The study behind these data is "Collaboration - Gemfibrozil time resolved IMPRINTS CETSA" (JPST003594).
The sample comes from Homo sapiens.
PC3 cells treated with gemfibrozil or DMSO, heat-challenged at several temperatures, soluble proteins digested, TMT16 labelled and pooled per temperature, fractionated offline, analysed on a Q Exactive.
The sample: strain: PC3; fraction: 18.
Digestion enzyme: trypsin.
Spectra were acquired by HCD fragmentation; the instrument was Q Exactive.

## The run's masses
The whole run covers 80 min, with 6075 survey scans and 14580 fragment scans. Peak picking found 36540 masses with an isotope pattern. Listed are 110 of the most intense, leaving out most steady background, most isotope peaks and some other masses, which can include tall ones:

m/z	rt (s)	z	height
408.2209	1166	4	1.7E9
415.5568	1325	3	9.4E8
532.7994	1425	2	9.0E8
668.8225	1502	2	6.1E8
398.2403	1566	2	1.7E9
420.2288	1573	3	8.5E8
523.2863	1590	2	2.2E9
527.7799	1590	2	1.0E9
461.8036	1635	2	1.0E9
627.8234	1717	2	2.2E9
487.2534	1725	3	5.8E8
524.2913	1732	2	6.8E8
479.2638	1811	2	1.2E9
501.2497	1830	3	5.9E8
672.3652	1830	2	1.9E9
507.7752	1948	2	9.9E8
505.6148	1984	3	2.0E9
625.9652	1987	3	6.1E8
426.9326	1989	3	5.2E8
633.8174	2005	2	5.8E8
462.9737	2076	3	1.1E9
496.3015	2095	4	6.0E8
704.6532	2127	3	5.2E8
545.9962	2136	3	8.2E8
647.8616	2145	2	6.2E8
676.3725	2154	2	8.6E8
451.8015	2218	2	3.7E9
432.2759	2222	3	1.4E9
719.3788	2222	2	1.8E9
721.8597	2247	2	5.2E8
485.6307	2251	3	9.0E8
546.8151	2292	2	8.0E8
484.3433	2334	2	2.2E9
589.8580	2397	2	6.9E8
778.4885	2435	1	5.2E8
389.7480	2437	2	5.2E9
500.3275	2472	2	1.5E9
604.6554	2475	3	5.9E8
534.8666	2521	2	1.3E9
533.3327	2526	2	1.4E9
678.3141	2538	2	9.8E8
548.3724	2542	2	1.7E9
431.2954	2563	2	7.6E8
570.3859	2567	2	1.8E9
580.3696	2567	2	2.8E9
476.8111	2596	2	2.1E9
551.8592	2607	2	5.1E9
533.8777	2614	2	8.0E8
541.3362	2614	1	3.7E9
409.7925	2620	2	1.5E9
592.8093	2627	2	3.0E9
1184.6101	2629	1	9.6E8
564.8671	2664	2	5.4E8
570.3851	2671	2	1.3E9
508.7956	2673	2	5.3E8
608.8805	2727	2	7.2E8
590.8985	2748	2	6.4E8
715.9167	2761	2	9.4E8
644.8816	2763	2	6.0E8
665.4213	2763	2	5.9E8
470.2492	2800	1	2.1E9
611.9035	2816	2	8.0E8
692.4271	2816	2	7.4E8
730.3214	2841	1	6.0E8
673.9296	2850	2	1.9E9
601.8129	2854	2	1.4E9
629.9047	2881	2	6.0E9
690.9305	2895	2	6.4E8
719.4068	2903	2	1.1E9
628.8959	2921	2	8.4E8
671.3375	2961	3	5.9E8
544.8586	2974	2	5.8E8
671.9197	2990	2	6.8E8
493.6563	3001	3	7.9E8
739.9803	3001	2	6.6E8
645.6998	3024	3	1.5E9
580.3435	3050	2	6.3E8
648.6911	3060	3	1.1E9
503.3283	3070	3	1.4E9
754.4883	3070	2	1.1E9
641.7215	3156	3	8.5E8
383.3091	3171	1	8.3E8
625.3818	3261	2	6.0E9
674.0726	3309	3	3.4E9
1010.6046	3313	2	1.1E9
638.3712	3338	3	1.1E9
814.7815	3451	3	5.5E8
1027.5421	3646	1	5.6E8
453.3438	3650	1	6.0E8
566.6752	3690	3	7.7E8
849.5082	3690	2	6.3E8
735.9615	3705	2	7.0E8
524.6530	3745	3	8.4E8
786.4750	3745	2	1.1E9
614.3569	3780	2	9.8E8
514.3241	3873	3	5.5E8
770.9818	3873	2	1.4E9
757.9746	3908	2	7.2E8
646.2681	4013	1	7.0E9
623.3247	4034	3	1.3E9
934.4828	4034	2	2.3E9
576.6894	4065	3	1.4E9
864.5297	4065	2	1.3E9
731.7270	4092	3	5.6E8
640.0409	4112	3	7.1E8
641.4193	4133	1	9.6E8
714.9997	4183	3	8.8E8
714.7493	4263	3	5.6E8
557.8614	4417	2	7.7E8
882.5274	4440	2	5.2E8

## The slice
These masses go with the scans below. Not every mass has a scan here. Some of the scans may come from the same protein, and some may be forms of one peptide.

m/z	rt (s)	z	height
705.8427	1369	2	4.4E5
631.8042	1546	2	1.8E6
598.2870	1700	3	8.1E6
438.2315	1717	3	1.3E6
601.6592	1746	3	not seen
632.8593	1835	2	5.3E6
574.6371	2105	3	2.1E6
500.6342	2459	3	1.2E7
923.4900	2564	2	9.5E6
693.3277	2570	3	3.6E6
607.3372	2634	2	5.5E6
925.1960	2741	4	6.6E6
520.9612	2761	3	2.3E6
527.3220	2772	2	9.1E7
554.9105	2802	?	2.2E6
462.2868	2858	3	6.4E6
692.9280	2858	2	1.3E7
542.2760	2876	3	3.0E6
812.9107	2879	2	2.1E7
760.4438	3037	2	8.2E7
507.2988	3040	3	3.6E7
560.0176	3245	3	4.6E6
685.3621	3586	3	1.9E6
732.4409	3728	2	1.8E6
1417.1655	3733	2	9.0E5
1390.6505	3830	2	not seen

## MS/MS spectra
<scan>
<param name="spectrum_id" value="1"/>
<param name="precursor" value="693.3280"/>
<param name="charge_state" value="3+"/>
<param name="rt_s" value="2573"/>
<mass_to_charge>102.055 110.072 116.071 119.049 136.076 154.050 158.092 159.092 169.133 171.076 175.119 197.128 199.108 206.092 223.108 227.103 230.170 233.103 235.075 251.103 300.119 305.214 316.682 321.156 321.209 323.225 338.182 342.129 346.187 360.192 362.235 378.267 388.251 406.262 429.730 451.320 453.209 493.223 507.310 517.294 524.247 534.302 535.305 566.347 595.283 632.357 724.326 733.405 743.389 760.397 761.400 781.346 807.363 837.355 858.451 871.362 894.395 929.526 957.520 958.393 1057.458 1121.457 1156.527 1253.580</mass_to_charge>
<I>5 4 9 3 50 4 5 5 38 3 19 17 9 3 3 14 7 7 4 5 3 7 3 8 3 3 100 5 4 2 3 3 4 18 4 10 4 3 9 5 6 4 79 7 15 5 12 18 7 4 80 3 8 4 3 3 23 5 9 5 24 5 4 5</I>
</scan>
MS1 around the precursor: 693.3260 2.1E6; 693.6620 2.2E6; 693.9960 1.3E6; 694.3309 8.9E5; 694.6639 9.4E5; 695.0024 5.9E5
Top candidate: [TMTpro]-TEPEPVYSM[Oxidation]EAADYR
Conf.: high, 99%
Source protein: Src substrate cortactin (CTTN, Q14247)
Fragment assignments:
y1: 175.119
y2: 338.182
y3: 453.209
y4: 524.247
y5: 595.283
y6: 724.326
y7: 871.362
y8: 958.393
y9: 1121.457
b1: 406.262
b2: 535.305
b3: 632.357
b4: 761.400
b5: 858.451
b6: 957.520
y1-17: 158.092
y2-17: 321.156
y7-64: 807.363
y8-64: 894.395
y9-64: 1057.458
y10-64: 1156.527
y11-64: 1253.580
b2-18: 517.294
b4-18: 743.389
a1: 378.267
a2: 507.310
a4: 733.405
a6: 929.526
internal-PV-28: 169.133
internal-PV: 197.128
internal-EP-28: 199.108
internal-YS-28: 223.108
internal-EP: 227.103
internal-SM[Oxidation]: 235.075
internal-YS: 251.103
internal-PVY: 360.192
imm(E): 102.055
imm(Y): 136.076
intact tag: 305.214

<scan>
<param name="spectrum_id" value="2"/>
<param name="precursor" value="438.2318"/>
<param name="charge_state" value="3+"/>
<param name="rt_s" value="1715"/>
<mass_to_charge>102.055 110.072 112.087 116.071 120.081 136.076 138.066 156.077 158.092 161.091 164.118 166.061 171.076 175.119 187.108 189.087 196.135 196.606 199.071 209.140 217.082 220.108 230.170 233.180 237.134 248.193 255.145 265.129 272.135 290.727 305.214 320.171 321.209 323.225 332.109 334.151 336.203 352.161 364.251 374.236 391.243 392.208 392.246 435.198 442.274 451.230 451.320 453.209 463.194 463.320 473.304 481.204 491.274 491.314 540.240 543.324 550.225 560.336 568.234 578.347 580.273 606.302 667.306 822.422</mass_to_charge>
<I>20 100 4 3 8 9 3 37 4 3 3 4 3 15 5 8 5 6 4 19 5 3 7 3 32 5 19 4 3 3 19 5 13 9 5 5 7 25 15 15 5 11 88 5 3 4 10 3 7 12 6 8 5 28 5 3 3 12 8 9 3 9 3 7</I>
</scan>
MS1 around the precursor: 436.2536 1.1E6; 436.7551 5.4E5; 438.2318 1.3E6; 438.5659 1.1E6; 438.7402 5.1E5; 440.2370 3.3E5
Top candidate: [TMTpro]-SVSEDVHVH
Conf.: high, 99%
Source protein: Acyl-coenzyme A thioesterase 8 (ACOT8, O14734)
Fragment assignments:
y1: 156.077
y2: 255.145
y3: 392.208
y3^2+: 196.606
y4: 491.274
y5: 606.302
b1: 392.246
b2: 491.314
b3: 578.347
b5: 822.422
y1-18: 138.066
y2-18: 237.134
b2-18: 473.304
b3-18: 560.336
a1: 364.251
a2: 463.320
internal-VS: 187.108
internal-SE-28: 189.087
internal-SE-18: 199.071
internal-SE: 217.082
internal-SED: 332.109
internal-VHV: 336.203
internal-DVH: 352.161
internal-DVHV: 451.230
internal-EDVH: 481.204
imm(E): 102.055
imm(H): 110.072
intact tag: 305.214

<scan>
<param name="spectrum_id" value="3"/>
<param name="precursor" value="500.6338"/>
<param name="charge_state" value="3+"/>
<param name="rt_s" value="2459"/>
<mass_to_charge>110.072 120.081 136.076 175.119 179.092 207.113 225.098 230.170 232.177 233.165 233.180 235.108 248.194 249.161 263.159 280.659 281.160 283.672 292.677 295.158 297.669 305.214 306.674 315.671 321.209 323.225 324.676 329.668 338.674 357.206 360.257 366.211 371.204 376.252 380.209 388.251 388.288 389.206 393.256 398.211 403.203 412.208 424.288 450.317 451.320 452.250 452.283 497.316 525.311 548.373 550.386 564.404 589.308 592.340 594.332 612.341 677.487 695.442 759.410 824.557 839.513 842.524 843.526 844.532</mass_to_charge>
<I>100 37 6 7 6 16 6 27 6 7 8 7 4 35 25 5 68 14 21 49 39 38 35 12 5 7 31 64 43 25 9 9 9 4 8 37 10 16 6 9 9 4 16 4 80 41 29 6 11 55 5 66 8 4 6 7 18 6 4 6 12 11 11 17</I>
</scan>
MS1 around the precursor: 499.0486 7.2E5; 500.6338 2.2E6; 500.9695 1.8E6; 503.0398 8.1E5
Top candidate: [TMTpro]-M[Oxidation]HSFILK[TMTpro]
Conf.: high, 99%
Source protein: Dynein light chain roadblock-type 1 (DYNLRB1, Q9NP97)
Fragment assignments:
y1: 451.320
y2: 564.404
y3: 677.487
y4: 824.557
b1: 452.250
b2: 589.308
b2^2+: 295.158
b3^2+: 338.674
b4^2+: 412.208
b2-64: 525.311
b3-64: 612.341
b3-18^2+: 329.668
b4-64: 759.410
b4-18^2+: 403.203
internal-SF-28: 207.113
internal-HS: 225.098
internal-SF: 235.108
imm(H): 110.072
imm(F): 120.081
intact tag: 305.214

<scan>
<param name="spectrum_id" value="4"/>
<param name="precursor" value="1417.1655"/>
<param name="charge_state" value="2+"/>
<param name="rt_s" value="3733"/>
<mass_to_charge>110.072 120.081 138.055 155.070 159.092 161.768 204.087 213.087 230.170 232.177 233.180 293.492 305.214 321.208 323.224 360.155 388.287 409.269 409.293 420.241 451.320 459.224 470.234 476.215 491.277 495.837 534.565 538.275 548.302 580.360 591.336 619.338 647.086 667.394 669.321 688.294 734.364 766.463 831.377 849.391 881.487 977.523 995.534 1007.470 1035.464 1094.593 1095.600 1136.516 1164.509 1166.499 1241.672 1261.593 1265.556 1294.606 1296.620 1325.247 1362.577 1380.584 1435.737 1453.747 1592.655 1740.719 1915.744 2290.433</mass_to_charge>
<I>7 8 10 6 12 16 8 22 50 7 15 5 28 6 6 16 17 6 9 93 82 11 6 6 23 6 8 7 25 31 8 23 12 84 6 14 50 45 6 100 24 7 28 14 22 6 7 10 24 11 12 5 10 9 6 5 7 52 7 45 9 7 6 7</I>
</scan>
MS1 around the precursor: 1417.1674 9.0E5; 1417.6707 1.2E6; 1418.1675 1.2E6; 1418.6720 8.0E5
Top candidate: [TMTpro]-DAGADDWETDPDFVNDVSEK[TMTpro]
Conf.: high, 99%
Source protein: Src substrate cortactin (CTTN, Q14247)
Fragment assignments:
y1: 451.320
y2: 580.360
y3: 667.394
y4: 766.463
y5: 881.487
y6: 995.534
y7: 1094.593
y8: 1241.672
y10: 1453.747
b1: 420.241
b2: 491.277
b3: 548.302
b4: 619.338
b5: 734.364
b6: 849.391
b7: 1035.464
b8: 1164.509
b9: 1265.556
b10: 1380.584
b12: 1592.655
y6-18: 977.523
y10-18: 1435.737
b6-18: 831.377
b10-18: 1362.577
a7: 1007.470
a8: 1136.516
internal-DP: 213.087
internal-PDF: 360.155
internal-PDFV: 459.224
internal-DFVN: 476.215
internal-PDFVND: 688.294
imm(F): 120.081
imm(W): 159.092
intact tag: 305.214
y7 iso1: 1095.600

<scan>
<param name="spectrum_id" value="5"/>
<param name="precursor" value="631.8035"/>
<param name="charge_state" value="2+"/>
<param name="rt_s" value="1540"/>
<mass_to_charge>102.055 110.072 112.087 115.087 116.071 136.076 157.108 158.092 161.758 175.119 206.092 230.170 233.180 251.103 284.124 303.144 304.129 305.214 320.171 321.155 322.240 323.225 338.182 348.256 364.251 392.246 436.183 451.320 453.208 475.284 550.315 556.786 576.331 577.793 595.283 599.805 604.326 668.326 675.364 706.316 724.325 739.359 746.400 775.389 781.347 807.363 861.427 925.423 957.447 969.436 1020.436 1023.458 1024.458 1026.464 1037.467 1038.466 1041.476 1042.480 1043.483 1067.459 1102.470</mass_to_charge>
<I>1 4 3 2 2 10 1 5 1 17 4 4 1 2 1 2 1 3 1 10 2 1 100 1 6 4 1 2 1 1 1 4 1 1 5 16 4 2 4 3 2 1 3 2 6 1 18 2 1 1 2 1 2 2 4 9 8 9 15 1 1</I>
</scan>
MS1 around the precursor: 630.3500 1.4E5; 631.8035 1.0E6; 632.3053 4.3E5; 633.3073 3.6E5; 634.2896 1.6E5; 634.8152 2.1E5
Compared with scan 1, this peptide measures about 815.37 Da lighter. The peaks in common include that scan's y1, y2, y3, y5 and y6.
Top candidate: [TMTpro]-SM[Oxidation]EAADYR
Conf.: high, 99%
Source protein: Src substrate cortactin (CTTN, Q14247)
Fragment assignments:
y1: 175.119
y2: 338.182
y3: 453.208
y5: 595.283
y6: 724.325
y7^2+: 436.183
b1: 392.246
b3: 668.326
b4: 739.359
b6: 925.423
y1-18: 157.108
y1-17: 158.092
y2-18: 320.171
y2-17: 321.155
y6-18: 706.316
y7-64: 807.363
b2-64: 475.284
b3-64: 604.326
b4-64: 675.364
b5-64: 746.400
b6-64: 861.427
a1: 364.251
precursor-64^2+: 599.805
imm(E): 102.055
imm(R-17): 112.087
imm(Y): 136.076
intact tag: 305.214

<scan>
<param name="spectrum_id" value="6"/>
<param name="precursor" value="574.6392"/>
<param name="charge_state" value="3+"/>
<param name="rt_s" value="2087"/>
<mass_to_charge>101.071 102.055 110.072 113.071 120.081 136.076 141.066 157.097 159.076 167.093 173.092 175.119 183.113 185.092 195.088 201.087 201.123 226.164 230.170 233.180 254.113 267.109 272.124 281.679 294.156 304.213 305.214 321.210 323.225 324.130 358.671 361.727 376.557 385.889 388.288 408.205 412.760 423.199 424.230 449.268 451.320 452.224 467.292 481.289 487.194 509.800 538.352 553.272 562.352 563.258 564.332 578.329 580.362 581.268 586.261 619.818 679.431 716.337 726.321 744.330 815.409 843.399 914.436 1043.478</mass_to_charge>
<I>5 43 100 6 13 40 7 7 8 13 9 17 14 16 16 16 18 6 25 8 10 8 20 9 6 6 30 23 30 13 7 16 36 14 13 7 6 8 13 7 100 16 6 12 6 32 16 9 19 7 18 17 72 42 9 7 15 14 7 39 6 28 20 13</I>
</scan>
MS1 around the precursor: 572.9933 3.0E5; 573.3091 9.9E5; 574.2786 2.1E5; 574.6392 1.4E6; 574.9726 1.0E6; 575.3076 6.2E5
Top candidate: SAVGHEYVAEVEK[TMTpro]
Conf.: high, 99%
Source protein: Hematopoietic lineage cell-specific protein (HCLS1, P14317)
Fragment assignments:
y1: 451.320
y1^2+: 226.164
y2: 580.362
y3: 679.431
b2: 159.076
b5: 452.224
b6: 581.268
b7: 744.330
b8: 843.399
b9: 914.436
b10: 1043.478
y2-18: 562.352
y2-18^2+: 281.679
b2-18: 141.066
b6-18: 563.258
b7-18: 726.321
a5: 424.230
a6: 553.272
a7: 716.337
a8: 815.409
internal-VG: 157.097
internal-GH-28: 167.093
internal-AE-28: 173.092
internal-GH: 195.088
internal-AE: 201.087
internal-HE: 267.109
internal-VGH: 294.156
internal-GHE: 324.130
internal-VGHE: 423.199
internal-GHEY: 487.194
imm(E): 102.055
imm(H): 110.072
imm(Y): 136.076
intact tag: 305.214

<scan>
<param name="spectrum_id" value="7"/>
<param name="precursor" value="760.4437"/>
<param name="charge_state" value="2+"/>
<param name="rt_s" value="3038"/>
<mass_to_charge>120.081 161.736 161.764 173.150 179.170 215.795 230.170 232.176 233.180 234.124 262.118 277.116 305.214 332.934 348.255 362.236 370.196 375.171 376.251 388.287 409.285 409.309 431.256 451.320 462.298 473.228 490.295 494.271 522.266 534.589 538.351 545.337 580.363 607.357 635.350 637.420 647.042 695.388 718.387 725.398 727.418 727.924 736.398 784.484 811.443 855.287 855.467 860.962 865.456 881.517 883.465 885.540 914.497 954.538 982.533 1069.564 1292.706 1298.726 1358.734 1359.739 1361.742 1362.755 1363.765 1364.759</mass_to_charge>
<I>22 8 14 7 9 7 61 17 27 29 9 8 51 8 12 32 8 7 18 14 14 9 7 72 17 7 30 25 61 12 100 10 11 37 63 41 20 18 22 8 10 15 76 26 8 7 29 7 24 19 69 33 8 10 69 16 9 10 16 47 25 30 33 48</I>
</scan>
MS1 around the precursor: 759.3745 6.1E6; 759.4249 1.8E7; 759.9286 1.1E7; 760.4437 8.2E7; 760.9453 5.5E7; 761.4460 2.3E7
Top candidate: [TMTpro]-GC[Carbamidomethyl]LTFVSK[TMTpro]
Conf.: high, 99%
Source protein: Actin-related protein 2/3 complex subunit 1A (ARPC1A, Q92747)
Fragment assignments:
y1: 451.320
y2: 538.351
y3: 637.420
y4: 784.484
y5: 885.540
b1: 362.236
b2: 522.266
b3: 635.350
b4: 736.398
b5: 883.465
b6: 982.533
b7: 1069.564
b4-18: 718.387
b5-18: 865.456
a2: 494.271
a3: 607.357
a5: 855.467
a6: 954.538
internal-C[Carbamidomethyl]LT: 375.171
imm(F): 120.081
intact tag: 305.214

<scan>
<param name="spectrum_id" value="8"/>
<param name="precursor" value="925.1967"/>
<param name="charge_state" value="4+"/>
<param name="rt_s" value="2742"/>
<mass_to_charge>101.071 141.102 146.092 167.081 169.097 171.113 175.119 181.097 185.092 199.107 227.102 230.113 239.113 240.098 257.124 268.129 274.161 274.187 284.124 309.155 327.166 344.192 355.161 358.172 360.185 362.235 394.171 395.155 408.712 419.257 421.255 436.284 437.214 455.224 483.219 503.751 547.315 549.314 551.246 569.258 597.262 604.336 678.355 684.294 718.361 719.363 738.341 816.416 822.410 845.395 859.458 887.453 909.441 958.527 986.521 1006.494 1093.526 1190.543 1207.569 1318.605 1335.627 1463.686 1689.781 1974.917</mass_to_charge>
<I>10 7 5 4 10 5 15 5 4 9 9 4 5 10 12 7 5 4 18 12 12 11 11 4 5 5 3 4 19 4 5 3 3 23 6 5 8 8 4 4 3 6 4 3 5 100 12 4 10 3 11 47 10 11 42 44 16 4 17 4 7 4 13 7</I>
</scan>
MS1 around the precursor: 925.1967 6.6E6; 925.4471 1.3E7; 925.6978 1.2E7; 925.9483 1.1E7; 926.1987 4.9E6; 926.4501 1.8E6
Top candidate: [TMTpro]-GGQGDPAVPTQQPADPSTPEQQNSPSGSEQFVR
Conf.: high, 99%
Source protein: Zinc finger protein 185 (ZNF185, O15231)
Fragment assignments:
y1: 175.119
y2: 274.187
y3: 421.255
y4: 549.314
y5: 678.355
y7: 822.410
y8: 909.441
y8^2+: 455.224
y9: 1006.494
y9^2+: 503.751
y10: 1093.526
y11: 1207.569
y12: 1335.627
y13: 1463.686
y15: 1689.781
y15^2+: 845.395
y18: 1974.917
b1: 362.235
b2: 419.257
b3: 547.315
b4: 604.336
b5: 719.363
b6: 816.416
b7: 887.453
b8: 986.521
y11-17: 1190.543
y12-17: 1318.605
a7: 859.458
a8: 958.527
internal-PA-28: 141.102
internal-PS-18: 167.081
internal-PA: 169.097
internal-AV: 171.113
internal-PT-18: 181.097
internal-PS: 185.092
internal-PT: 199.107
internal-PE: 227.102
internal-TQ: 230.113
internal-QQ: 257.124
internal-DPA: 284.124
internal-PTQ-18: 309.155
internal-PTQ: 327.166
internal-PEQ: 355.161
internal-TQQ: 358.172
internal-PEQQ: 483.219
internal-PADPST: 569.258
internal-PEQQN: 597.262
internal-PEQQNS: 684.294
imm(Q): 101.071

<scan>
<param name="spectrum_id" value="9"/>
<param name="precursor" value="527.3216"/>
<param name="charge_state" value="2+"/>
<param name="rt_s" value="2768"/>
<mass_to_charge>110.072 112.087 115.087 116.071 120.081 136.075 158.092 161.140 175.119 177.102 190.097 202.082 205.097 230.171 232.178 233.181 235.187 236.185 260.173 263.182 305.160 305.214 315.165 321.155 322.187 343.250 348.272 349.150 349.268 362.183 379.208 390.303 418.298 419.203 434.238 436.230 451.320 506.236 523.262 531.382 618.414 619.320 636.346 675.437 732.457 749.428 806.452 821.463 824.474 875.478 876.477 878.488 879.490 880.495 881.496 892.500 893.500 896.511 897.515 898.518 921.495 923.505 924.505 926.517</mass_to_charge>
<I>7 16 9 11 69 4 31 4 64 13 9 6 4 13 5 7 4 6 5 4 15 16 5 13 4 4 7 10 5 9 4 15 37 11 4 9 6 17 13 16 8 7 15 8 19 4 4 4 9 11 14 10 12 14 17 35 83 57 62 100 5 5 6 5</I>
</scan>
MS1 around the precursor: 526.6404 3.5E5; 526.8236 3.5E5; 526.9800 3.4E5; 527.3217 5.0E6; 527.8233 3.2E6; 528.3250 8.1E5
Top candidate: [TMTpro]-LISGGFR
Conf.: high, 99%
Source protein: Phosphoserine phosphatase (PSPH, P78330)
Fragment assignments:
y1: 175.119
y2: 322.187
y3: 379.208
y4: 436.230
y5: 523.262
y6: 636.346
b1: 418.298
b2: 531.382
b3: 618.414
b4: 675.437
b5: 732.457
y1-17: 158.092
y2-17: 305.160
y3-17: 362.183
y4-17: 419.203
y5-17: 506.236
y6-17: 619.320
a1: 390.303
internal-SGG: 202.082
internal-ISGG: 315.165
internal-SGGF: 349.150
imm(R-17): 112.087
imm(F): 120.081
intact tag: 305.214

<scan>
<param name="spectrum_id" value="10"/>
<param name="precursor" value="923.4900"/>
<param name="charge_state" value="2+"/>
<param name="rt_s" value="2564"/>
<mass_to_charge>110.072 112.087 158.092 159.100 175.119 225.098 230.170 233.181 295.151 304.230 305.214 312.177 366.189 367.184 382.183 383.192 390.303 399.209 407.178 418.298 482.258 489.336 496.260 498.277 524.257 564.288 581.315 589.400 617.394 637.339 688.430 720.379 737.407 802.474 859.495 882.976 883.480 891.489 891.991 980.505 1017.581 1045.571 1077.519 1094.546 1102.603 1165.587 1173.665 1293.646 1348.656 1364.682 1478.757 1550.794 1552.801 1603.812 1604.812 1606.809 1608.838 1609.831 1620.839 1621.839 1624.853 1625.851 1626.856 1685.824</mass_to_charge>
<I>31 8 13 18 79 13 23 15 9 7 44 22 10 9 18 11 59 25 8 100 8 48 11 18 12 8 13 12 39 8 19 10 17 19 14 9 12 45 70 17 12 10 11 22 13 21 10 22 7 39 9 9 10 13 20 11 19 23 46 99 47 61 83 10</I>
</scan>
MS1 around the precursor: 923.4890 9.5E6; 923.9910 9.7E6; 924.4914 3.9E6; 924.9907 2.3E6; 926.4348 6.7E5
Top candidate: [TMTpro]-LAQANGWGVM[Oxidation]VSHR
Conf.: high, 99%
Source protein: Alpha-enolase (ENO1, P06733)
Fragment assignments:
y1: 175.119
y2: 312.177
y3: 399.209
y4: 498.277
b1: 418.298
b2: 489.336
b3: 617.394
b4: 688.430
b5: 802.474
b6: 859.495
b7: 1045.571
b8: 1102.603
y1-17: 158.092
y2-17: 295.151
y3-17: 382.183
y5-64: 581.315
y7-64: 737.407
y9-64: 980.505
y10-64: 1094.546
y11-64: 1165.587
y12-64: 1293.646
y13-64: 1364.682
a1: 390.303
a3: 589.400
a7: 1017.581
precursor-64^2+: 891.489
imm(H): 110.072
imm(R-17): 112.087
intact tag: 305.214
precursor-64^2+ iso1: 891.991

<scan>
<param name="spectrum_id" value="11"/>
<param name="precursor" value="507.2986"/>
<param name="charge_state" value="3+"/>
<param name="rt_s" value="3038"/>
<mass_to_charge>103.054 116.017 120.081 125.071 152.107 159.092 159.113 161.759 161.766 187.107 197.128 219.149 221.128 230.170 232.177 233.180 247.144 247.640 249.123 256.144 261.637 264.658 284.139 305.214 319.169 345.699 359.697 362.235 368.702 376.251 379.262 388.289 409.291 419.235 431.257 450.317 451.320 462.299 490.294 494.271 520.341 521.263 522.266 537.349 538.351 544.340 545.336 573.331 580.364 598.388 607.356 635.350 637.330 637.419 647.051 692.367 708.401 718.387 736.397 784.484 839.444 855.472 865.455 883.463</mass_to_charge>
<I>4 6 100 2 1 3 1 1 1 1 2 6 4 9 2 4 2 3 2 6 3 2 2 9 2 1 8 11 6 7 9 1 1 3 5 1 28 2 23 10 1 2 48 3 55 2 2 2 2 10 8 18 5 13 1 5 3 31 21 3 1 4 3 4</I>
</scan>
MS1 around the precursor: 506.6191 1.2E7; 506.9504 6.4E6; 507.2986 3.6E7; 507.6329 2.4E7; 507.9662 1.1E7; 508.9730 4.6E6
The same neutral mass as scan 7, in a different charge state and at about the same time. Shared peaks include that scan's b2, b3, b4, b5, y1, y2, y3 and y4.
Top candidate: [TMTpro]-GC[Carbamidomethyl]LTFVSK[TMTpro]
Conf.: high, 99%
Source protein: Actin-related protein 2/3 complex subunit 1A (ARPC1A, Q92747)
Fragment assignments:
y1: 451.320
y2: 538.351
y3: 637.419
y4: 784.484
b1: 362.235
b2: 522.266
b3: 635.350
b4: 736.397
b5: 883.463
y2-18: 520.341
b4-18: 718.387
b5-18: 865.455
a2: 494.271
a3: 607.356
a4: 708.401
a5: 855.472
internal-VS-28: 159.113
internal-VS: 187.107
internal-FV-28: 219.149
internal-TF-28: 221.128
internal-FV: 247.144
internal-TF: 249.123
imm(F): 120.081
intact tag: 305.214

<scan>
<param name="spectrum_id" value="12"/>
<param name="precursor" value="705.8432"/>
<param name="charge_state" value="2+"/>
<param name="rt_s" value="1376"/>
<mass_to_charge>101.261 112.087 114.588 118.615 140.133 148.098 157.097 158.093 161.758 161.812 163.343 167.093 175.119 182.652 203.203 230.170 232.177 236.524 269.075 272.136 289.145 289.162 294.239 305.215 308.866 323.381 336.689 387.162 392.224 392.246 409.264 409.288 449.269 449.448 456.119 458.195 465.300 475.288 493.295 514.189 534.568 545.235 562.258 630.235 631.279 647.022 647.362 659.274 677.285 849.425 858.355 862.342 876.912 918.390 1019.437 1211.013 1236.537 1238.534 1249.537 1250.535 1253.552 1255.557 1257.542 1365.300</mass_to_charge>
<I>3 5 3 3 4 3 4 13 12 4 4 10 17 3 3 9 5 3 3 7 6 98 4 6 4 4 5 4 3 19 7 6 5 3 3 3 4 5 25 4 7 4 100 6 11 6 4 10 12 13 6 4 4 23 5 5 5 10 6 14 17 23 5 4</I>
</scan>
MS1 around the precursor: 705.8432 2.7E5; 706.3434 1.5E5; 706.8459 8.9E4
Top candidate: [TMTpro]-STPGSN[Deamidated]SADGGR
Conf.: high, 99%
Source protein: Zinc finger protein 185 (ZNF185, O15231)
Fragment assignments:
y1: 175.119
y3: 289.162
y6: 562.258
y7: 677.285
y10: 918.390
y11: 1019.437
b1: 392.246
b2: 493.295
b4: 647.362
b6: 849.425
y1-17: 158.093
y3-17: 272.136
y4-17: 387.162
y5-17: 458.195
y6-17: 545.235
y7-18: 659.274
b2-18: 475.288
a2: 465.300
imm(R-17): 112.087
intact tag: 305.215

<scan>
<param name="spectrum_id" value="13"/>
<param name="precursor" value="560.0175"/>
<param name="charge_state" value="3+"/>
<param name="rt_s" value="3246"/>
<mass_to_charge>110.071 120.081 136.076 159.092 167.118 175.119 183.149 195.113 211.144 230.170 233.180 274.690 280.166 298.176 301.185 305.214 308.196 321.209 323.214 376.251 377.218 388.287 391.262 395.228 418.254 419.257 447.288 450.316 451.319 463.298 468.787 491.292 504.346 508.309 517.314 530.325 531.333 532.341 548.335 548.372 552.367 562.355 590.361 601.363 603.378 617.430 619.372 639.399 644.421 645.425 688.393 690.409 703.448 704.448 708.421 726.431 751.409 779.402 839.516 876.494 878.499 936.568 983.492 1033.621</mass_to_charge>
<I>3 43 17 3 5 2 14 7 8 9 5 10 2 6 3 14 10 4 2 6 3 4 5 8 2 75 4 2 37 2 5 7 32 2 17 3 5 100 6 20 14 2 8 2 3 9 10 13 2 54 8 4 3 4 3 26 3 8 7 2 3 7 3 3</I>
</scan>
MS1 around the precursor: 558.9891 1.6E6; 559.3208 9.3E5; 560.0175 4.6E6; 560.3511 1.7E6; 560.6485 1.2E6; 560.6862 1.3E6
Top candidate: [TMTpro]-NIIPPLSSTK[TMTpro]
Conf.: high, 99%
Source protein: ATP-dependent (S)-NAD(P)H-hydrate dehydratase (NAXD, Q8IW45)
Fragment assignments:
y1: 451.319
y2: 552.367
y3: 639.399
y4: 726.431
y6: 936.568
y6^2+: 468.787
y7: 1033.621
y7^2+: 517.314
b1: 419.257
b2: 532.341
b3: 645.425
y4-18: 708.421
y7-18^2+: 508.309
a1: 391.262
a2: 504.346
a3: 617.430
internal-PP-28: 167.118
internal-IP-28: 183.149
internal-PP: 195.113
internal-IP: 211.144
internal-PLS-18: 280.166
internal-PLS: 298.176
internal-IPP: 308.196
internal-PPLS: 395.228
intact tag: 305.214

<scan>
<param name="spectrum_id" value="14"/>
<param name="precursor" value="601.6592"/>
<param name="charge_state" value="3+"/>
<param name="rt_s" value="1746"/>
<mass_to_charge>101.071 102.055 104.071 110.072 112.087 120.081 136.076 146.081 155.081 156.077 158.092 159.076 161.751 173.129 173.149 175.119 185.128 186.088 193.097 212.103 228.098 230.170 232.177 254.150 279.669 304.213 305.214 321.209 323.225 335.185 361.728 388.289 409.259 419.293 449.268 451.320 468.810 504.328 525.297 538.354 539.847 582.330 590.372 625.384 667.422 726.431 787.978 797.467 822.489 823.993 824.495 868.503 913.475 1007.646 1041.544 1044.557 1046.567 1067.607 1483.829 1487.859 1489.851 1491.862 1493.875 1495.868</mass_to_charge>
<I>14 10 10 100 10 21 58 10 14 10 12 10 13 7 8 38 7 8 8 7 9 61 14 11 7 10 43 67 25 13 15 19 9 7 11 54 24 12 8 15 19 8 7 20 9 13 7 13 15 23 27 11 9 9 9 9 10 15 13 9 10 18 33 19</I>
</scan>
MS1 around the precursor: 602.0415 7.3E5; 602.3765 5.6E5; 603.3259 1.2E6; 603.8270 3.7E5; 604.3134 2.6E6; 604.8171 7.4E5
Top candidate: no reliable match

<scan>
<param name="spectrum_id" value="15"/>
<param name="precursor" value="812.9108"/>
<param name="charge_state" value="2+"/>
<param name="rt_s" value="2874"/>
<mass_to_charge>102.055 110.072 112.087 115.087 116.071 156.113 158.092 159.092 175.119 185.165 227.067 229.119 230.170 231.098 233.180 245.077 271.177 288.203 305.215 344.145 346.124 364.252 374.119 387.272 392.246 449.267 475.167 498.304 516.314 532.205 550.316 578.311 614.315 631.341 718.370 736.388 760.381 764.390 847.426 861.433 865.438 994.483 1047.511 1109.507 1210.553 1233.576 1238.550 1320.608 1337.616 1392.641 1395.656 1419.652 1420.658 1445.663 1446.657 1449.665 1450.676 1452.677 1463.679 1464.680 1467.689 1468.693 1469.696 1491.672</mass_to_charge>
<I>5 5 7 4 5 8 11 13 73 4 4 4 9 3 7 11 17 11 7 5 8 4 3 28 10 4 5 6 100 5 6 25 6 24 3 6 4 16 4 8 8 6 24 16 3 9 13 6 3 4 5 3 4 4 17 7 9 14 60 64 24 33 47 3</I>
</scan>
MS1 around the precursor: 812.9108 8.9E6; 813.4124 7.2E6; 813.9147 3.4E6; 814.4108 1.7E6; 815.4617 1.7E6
Top candidate: [TMTpro]-SGEWTEDEVLR
Conf.: high, 99%
Source protein: Calcyphosin (CAPS, Q13938)
Fragment assignments:
y1: 175.119
y2: 288.203
y3: 387.272
y4: 516.314
y5: 631.341
y6: 760.381
y7: 861.433
y8: 1047.511
y10: 1233.576
b1: 392.246
b2: 449.267
b3: 578.311
b4: 764.390
b5: 865.438
b6: 994.483
b7: 1109.507
b8: 1238.550
b9: 1337.616
y1-17: 158.092
y2-17: 271.177
y4-18: 498.304
y5-17: 614.315
b5-18: 847.426
a1: 364.252
a3: 550.316
a8: 1210.553
internal-ED-18: 227.067
internal-EV: 229.119
internal-TE: 231.098
internal-ED: 245.077
internal-DEV: 344.145
internal-TED: 346.124
internal-EDE: 374.119
internal-TEDE: 475.167
internal-WTED: 532.205
imm(E): 102.055
imm(R-17): 112.087
imm(W): 159.092
intact tag: 305.215

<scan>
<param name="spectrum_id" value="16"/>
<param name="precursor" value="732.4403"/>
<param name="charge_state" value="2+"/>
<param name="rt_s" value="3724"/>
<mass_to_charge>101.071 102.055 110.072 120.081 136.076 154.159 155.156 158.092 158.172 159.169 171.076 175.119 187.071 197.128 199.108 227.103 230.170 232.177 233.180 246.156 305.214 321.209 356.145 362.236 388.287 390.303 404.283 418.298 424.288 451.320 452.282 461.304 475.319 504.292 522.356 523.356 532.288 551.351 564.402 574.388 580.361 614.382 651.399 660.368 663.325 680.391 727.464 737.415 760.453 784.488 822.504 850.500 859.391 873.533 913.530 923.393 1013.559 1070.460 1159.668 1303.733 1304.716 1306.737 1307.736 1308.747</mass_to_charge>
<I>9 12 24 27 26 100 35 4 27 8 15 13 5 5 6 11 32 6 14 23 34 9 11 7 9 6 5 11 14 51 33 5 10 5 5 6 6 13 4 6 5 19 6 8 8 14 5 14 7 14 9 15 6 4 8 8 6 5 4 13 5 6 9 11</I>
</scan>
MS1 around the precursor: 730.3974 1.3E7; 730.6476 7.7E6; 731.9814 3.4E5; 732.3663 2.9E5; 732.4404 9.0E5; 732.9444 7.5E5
Top candidate: [TMTpro]-FVEGLYK[TMTpro]
Conf.: fairly high, 90%
Not ruled out: [TMTpro]-FVEGIYK[TMTpro] - very low, 10%
I/L variants: identical fragment masses.
Source protein: Transthyretin (TTR, O46375, Bos taurus), a common contaminant
Fragment assignments, taking the likeliest candidate:
y1: 451.320
y2: 614.382
y3: 727.464
y4: 784.488
y5: 913.530
b1: 452.282
b2: 551.351
b3: 680.391
b4: 737.415
b5: 850.500
b6: 1013.559
a1: 424.288
a2: 523.356
a5: 822.504
imm(E): 102.055
imm(F): 120.081
imm(Y): 136.076
intact tag: 305.214

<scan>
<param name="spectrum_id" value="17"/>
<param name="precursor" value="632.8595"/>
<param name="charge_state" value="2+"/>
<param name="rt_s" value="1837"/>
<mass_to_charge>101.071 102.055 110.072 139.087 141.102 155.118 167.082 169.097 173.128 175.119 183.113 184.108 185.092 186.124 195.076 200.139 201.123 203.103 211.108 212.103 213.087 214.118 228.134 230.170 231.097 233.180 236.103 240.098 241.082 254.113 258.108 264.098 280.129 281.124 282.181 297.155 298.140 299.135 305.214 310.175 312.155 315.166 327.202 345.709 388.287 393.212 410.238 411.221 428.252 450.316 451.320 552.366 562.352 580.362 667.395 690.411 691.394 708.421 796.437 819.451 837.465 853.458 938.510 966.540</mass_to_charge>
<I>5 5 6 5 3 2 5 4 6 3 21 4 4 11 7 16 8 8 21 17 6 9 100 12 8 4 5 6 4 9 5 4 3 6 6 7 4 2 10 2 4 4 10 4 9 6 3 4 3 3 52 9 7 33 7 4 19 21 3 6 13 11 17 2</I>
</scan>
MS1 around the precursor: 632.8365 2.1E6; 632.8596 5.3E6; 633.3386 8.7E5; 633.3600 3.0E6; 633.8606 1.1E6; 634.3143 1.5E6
Top candidate: LNVTEQEK[TMTpro]
Conf.: high, 99%
Source protein: Alpha-enolase (ENO1, P06733)
Fragment assignments:
y1: 451.320
y2: 580.362
y3: 708.421
y4: 837.465
y5: 938.510
b2: 228.134
b3: 327.202
b4: 428.252
y2-18: 562.352
y3-18: 690.411
y3-17: 691.394
y4-18: 819.451
b2-17: 211.108
b3-17: 310.175
b4-18: 410.238
b4-17: 411.221
a2: 200.139
internal-VT-28: 173.128
internal-VT-18: 183.113
internal-NV-28: 186.124
internal-VT: 201.123
internal-TE-28: 203.103
internal-TE-18: 213.087
internal-NV: 214.118
internal-TE: 231.097
internal-EQ-18: 240.098
internal-EQ: 258.108
internal-NVT-18: 297.155
internal-NVT: 315.166
imm(Q): 101.071
imm(E): 102.055
intact tag: 305.214

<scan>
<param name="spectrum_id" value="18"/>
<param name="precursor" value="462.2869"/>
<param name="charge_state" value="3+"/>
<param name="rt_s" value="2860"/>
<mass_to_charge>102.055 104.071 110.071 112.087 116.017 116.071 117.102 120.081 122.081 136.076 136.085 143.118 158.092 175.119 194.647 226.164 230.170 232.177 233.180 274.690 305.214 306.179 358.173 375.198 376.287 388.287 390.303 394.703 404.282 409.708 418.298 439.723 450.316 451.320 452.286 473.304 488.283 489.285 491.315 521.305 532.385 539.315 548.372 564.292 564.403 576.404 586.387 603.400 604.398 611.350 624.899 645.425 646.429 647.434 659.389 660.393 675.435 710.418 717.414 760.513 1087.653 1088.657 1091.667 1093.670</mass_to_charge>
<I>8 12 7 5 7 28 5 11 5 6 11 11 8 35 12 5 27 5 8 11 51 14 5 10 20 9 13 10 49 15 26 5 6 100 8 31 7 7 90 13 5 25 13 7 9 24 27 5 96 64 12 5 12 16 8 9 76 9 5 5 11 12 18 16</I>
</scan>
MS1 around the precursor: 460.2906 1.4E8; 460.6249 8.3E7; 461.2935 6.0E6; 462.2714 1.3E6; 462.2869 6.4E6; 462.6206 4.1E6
Top candidate: [TMTpro]-VSLAVC[Carbamidomethyl]K[TMTpro]
Conf.: high, 99%
Source protein: Alpha-enolase (ENO1, P06733) (or a close relative)
Fragment assignments:
y1: 451.320
y1^2+: 226.164
y2: 611.350
y2^2+: 306.179
y3: 710.418
b1: 404.282
b2: 491.315
b3: 604.398
b4: 675.435
b2-18: 473.304
b3-18: 586.387
a1: 376.287
a3: 576.404
intact tag: 305.214

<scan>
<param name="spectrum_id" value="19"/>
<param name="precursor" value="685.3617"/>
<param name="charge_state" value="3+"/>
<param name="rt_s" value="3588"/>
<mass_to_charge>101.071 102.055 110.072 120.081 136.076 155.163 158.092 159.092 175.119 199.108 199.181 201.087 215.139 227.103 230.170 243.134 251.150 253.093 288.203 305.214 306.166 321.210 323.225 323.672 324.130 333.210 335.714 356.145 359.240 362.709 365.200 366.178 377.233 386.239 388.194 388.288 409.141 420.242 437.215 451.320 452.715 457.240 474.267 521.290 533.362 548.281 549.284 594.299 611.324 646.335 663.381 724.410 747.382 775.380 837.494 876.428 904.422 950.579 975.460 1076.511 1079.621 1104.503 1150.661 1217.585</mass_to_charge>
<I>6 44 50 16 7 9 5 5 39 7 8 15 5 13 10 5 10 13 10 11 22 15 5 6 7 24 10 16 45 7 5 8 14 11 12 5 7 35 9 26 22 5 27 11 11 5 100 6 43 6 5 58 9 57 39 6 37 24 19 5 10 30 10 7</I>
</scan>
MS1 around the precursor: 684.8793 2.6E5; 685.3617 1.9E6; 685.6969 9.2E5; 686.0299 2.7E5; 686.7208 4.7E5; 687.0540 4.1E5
Top candidate: [TMTpro]-DEPEEAELILHDALR
Conf.: high, 99%
Source protein: Tetratricopeptide repeat protein 19, mitochondrial (TTC19, Q6DKK2)
Fragment assignments:
y1: 175.119
y2: 288.203
y3: 359.240
y4: 474.267
y5: 611.324
y5^2+: 306.166
y6: 724.410
y6^2+: 362.709
y7: 837.494
y8: 950.579
y9: 1079.621
y10: 1150.661
b1: 420.242
b2: 549.284
b3: 646.335
b4: 775.380
b5: 904.422
b6: 975.460
b7: 1104.503
b8: 1217.585
y1-17: 158.092
y4-17: 457.240
y5-17: 594.299
a2: 521.290
a4: 747.382
a5: 876.428
a7: 1076.511
internal-EP-28: 199.108
internal-EA: 201.087
internal-EL-28: 215.139
internal-EP: 227.103
internal-EL: 243.134
internal-LH: 251.150
internal-HD: 253.093
internal-HDA: 324.130
internal-EPE: 356.145
internal-LHD: 366.178
internal-LHDA: 437.215
imm(E): 102.055
imm(H): 110.072
intact tag: 305.214

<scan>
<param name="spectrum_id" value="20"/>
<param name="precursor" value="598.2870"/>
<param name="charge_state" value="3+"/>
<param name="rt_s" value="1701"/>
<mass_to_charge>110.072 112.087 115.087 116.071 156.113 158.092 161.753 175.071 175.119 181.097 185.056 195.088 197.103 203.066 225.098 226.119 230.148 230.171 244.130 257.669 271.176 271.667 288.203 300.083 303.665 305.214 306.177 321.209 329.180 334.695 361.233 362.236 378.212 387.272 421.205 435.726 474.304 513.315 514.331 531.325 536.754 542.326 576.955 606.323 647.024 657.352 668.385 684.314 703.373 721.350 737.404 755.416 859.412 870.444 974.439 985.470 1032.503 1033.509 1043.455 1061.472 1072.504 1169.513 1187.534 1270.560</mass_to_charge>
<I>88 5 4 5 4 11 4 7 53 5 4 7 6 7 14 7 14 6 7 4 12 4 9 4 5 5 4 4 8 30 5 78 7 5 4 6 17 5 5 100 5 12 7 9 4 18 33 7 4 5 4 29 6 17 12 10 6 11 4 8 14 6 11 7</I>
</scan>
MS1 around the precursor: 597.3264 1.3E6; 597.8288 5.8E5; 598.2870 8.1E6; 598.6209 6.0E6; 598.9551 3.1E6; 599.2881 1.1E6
Top candidate: [TMTpro]-GPM[Oxidation]DSDDSHGSVLR
Conf.: high, 99%
Source protein: ATP-dependent (S)-NAD(P)H-hydrate dehydratase (NAXD, Q8IW45)
Fragment assignments:
y1: 175.119
y2: 288.203
y3: 387.272
y4: 474.304
y5: 531.325
y6: 668.385
y6^2+: 334.695
y7: 755.416
y7^2+: 378.212
y8: 870.444
y8^2+: 435.726
y9: 985.470
y10: 1072.504
y10^2+: 536.754
y11: 1187.534
b1: 362.236
b3: 606.323
b4: 721.350
y1-17: 158.092
y2-17: 271.176
y5-18: 513.315
y7-18: 737.404
y11-18: 1169.513
y12-64: 1270.560
b3-64: 542.326
b4-64: 657.352
b6-64: 859.412
b7-64: 974.439
b8-64: 1061.472
precursor-64^3+: 576.955
internal-DS-28: 175.071
internal-DS-18: 185.056
internal-HG: 195.088
internal-SH-28: 197.103
internal-DS: 203.066
internal-SH: 225.098
internal-GSV-18: 226.119
internal-GSV: 244.130
imm(H): 110.072
imm(R-17): 112.087
intact tag: 305.214

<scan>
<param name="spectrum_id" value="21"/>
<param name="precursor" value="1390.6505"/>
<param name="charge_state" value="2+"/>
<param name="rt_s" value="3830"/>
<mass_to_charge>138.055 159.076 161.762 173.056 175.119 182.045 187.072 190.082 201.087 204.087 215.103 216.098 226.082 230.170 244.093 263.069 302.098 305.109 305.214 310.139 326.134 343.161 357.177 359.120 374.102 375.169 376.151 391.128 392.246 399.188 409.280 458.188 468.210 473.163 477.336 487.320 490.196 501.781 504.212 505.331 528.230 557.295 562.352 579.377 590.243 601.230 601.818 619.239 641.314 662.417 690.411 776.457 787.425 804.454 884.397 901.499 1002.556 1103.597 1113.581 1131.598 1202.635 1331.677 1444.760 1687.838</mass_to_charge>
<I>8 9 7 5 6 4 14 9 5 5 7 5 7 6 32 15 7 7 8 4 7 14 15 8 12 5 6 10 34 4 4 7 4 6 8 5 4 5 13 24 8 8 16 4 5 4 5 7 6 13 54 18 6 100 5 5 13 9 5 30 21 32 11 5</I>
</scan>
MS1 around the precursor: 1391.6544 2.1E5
Top candidate: [TMTpro]-SLGQNPTEAELQDM[Oxidation]INEVDADGN
Conf.: high, 99%
Source protein: Calmodulin-1 (CALM1, P0DP23)
Fragment assignments:
y2: 190.082
y3: 305.109
y6: 590.243
b1: 392.246
b2: 505.331
b3: 562.352
b4: 690.411
b5: 804.454
b6: 901.499
b7: 1002.556
b8: 1131.598
b9: 1202.635
b10: 1331.677
b11: 1444.760
b13: 1687.838
y2-17: 173.056
y4-17: 359.120
y5-18: 473.163
b2-18: 487.320
b5-17: 787.425
b8-18: 1113.581
a2: 477.336
a4: 662.417
a5: 776.457
a8: 1103.597
internal-DA-28: 159.076
internal-DA: 187.072
internal-EA: 201.087
internal-VD: 215.103
internal-QD-28: 216.098
internal-QD: 244.093
internal-DM[Oxidation]: 263.069
internal-DAD: 302.098
internal-NEV: 343.161
internal-LQD: 357.177
internal-M[Oxidation]IN: 375.169
internal-DM[Oxidation]I: 376.151
internal-QDM[Oxidation]: 391.128
internal-PTEA: 399.188
internal-NEVD: 458.188
internal-DM[Oxidation]IN: 490.196
internal-LQDM[Oxidation]: 504.212
internal-PTEAE: 528.230
internal-PTEAEL: 641.314
intact tag: 305.214

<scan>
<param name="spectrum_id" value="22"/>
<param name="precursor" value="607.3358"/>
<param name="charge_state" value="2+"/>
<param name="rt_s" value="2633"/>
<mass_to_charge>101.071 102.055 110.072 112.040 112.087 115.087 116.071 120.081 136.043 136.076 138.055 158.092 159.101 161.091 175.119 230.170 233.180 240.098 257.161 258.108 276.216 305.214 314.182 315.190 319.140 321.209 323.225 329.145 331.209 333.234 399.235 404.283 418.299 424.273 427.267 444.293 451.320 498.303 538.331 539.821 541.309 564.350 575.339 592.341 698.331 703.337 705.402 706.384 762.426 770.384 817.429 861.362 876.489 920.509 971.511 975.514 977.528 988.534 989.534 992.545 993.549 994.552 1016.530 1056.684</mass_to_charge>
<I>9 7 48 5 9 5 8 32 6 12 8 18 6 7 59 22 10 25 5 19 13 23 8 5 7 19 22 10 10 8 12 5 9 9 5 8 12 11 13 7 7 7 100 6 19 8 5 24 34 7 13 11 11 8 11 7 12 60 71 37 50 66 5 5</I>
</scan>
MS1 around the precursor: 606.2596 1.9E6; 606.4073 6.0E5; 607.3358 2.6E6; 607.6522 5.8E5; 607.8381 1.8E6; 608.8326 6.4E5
Top candidate: [TMTpro]-M[Oxidation]GFNIGVR
Conf.: high, 99%
Source protein: Trafficking protein particle complex subunit 3 (TRAPPC3, O43617)
Fragment assignments:
y1: 175.119
y3: 331.209
y4: 444.293
y6: 705.402
y7: 762.426
b4: 770.384
y1-17: 158.092
y2-17: 257.161
y3-17: 314.182
y4-17: 427.267
y5-17: 541.309
b3-64: 592.341
b4-64: 706.384
b6-64: 876.489
precursor-64^2+: 575.339
imm(R-17): 112.087
imm(F): 120.081
intact tag: 305.214

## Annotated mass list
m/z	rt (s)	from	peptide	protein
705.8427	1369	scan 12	[TMTpro]-STPGSN[Deamidated]SADGGR	ZNF185
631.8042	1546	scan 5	[TMTpro]-SM[Oxidation]EAADYR	CTTN
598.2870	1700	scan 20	[TMTpro]-GPM[Oxidation]DSDDSHGSVLR	NAXD
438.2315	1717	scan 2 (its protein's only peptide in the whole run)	[TMTpro]-SVSEDVHVH	ACOT8 (rests on one peptide)
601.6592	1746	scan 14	unknown	-
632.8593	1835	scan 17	LNVTEQEK[TMTpro]	ENO1
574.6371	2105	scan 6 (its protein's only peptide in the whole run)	SAVGHEYVAEVEK[TMTpro]	HCLS1 (rests on one peptide)
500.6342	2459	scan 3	[TMTpro]-M[Oxidation]HSFILK[TMTpro]	DYNLRB1
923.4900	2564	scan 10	[TMTpro]-LAQANGWGVM[Oxidation]VSHR	ENO1
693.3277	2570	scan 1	[TMTpro]-TEPEPVYSM[Oxidation]EAADYR	CTTN
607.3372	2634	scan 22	[TMTpro]-M[Oxidation]GFNIGVR	TRAPPC3
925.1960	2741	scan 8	[TMTpro]-GGQGDPAVPTQQPADPSTPEQQNSPSGSEQFVR	ZNF185
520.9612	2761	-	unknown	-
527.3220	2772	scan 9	[TMTpro]-LISGGFR	PSPH
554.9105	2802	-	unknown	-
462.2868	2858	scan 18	[TMTpro]-VSLAVC[Carbamidomethyl]K[TMTpro]	ENO1 (or a close relative)
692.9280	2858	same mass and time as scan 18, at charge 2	[TMTpro]-VSLAVC[Carbamidomethyl]K[TMTpro]	ENO1 (or a close relative)
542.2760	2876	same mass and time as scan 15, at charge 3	[TMTpro]-SGEWTEDEVLR	CAPS
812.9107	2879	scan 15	[TMTpro]-SGEWTEDEVLR	CAPS
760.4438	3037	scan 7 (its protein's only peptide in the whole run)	[TMTpro]-GC[Carbamidomethyl]LTFVSK[TMTpro]	ARPC1A (rests on one peptide)
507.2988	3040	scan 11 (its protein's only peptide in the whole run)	[TMTpro]-GC[Carbamidomethyl]LTFVSK[TMTpro]	ARPC1A (rests on one peptide)
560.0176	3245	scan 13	[TMTpro]-NIIPPLSSTK[TMTpro]	NAXD
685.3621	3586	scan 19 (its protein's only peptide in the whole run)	[TMTpro]-DEPEEAELILHDALR	TTC19 (rests on one peptide)
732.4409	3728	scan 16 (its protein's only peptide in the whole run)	[TMTpro]-FVEGLYK[TMTpro]	TTR of Bos taurus, a contaminant (rests on one peptide)
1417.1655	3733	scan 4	[TMTpro]-DAGADDWETDPDFVNDVSEK[TMTpro]	CTTN
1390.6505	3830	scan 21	[TMTpro]-SLGQNPTEAELQDM[Oxidation]INEVDADGN	CALM1

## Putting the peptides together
- Scans 1, 4 and 5: 3 peptides of Src substrate cortactin (CTTN, Q14247). These scans cover residues 16-35 and 440-454 of its 550 residues.
- Scans 8 and 12: 2 peptides of Zinc finger protein 185 (ZNF185, O15231). These scans cover residues 240-251 and 496-528 of its 689 residues.
- Scans 10, 17 and 18: 3 peptides of Alpha-enolase (ENO1, P06733). These scans cover residues 82-89, 114-120 and 359-372 of its 434 residues. 1 of the peptides could also come from a close relative.
- Scans 13 and 20: 2 peptides of ATP-dependent (S)-NAD(P)H-hydrate dehydratase (NAXD, Q8IW45). These scans cover residues 59-68 and 220-233 of its 347 residues.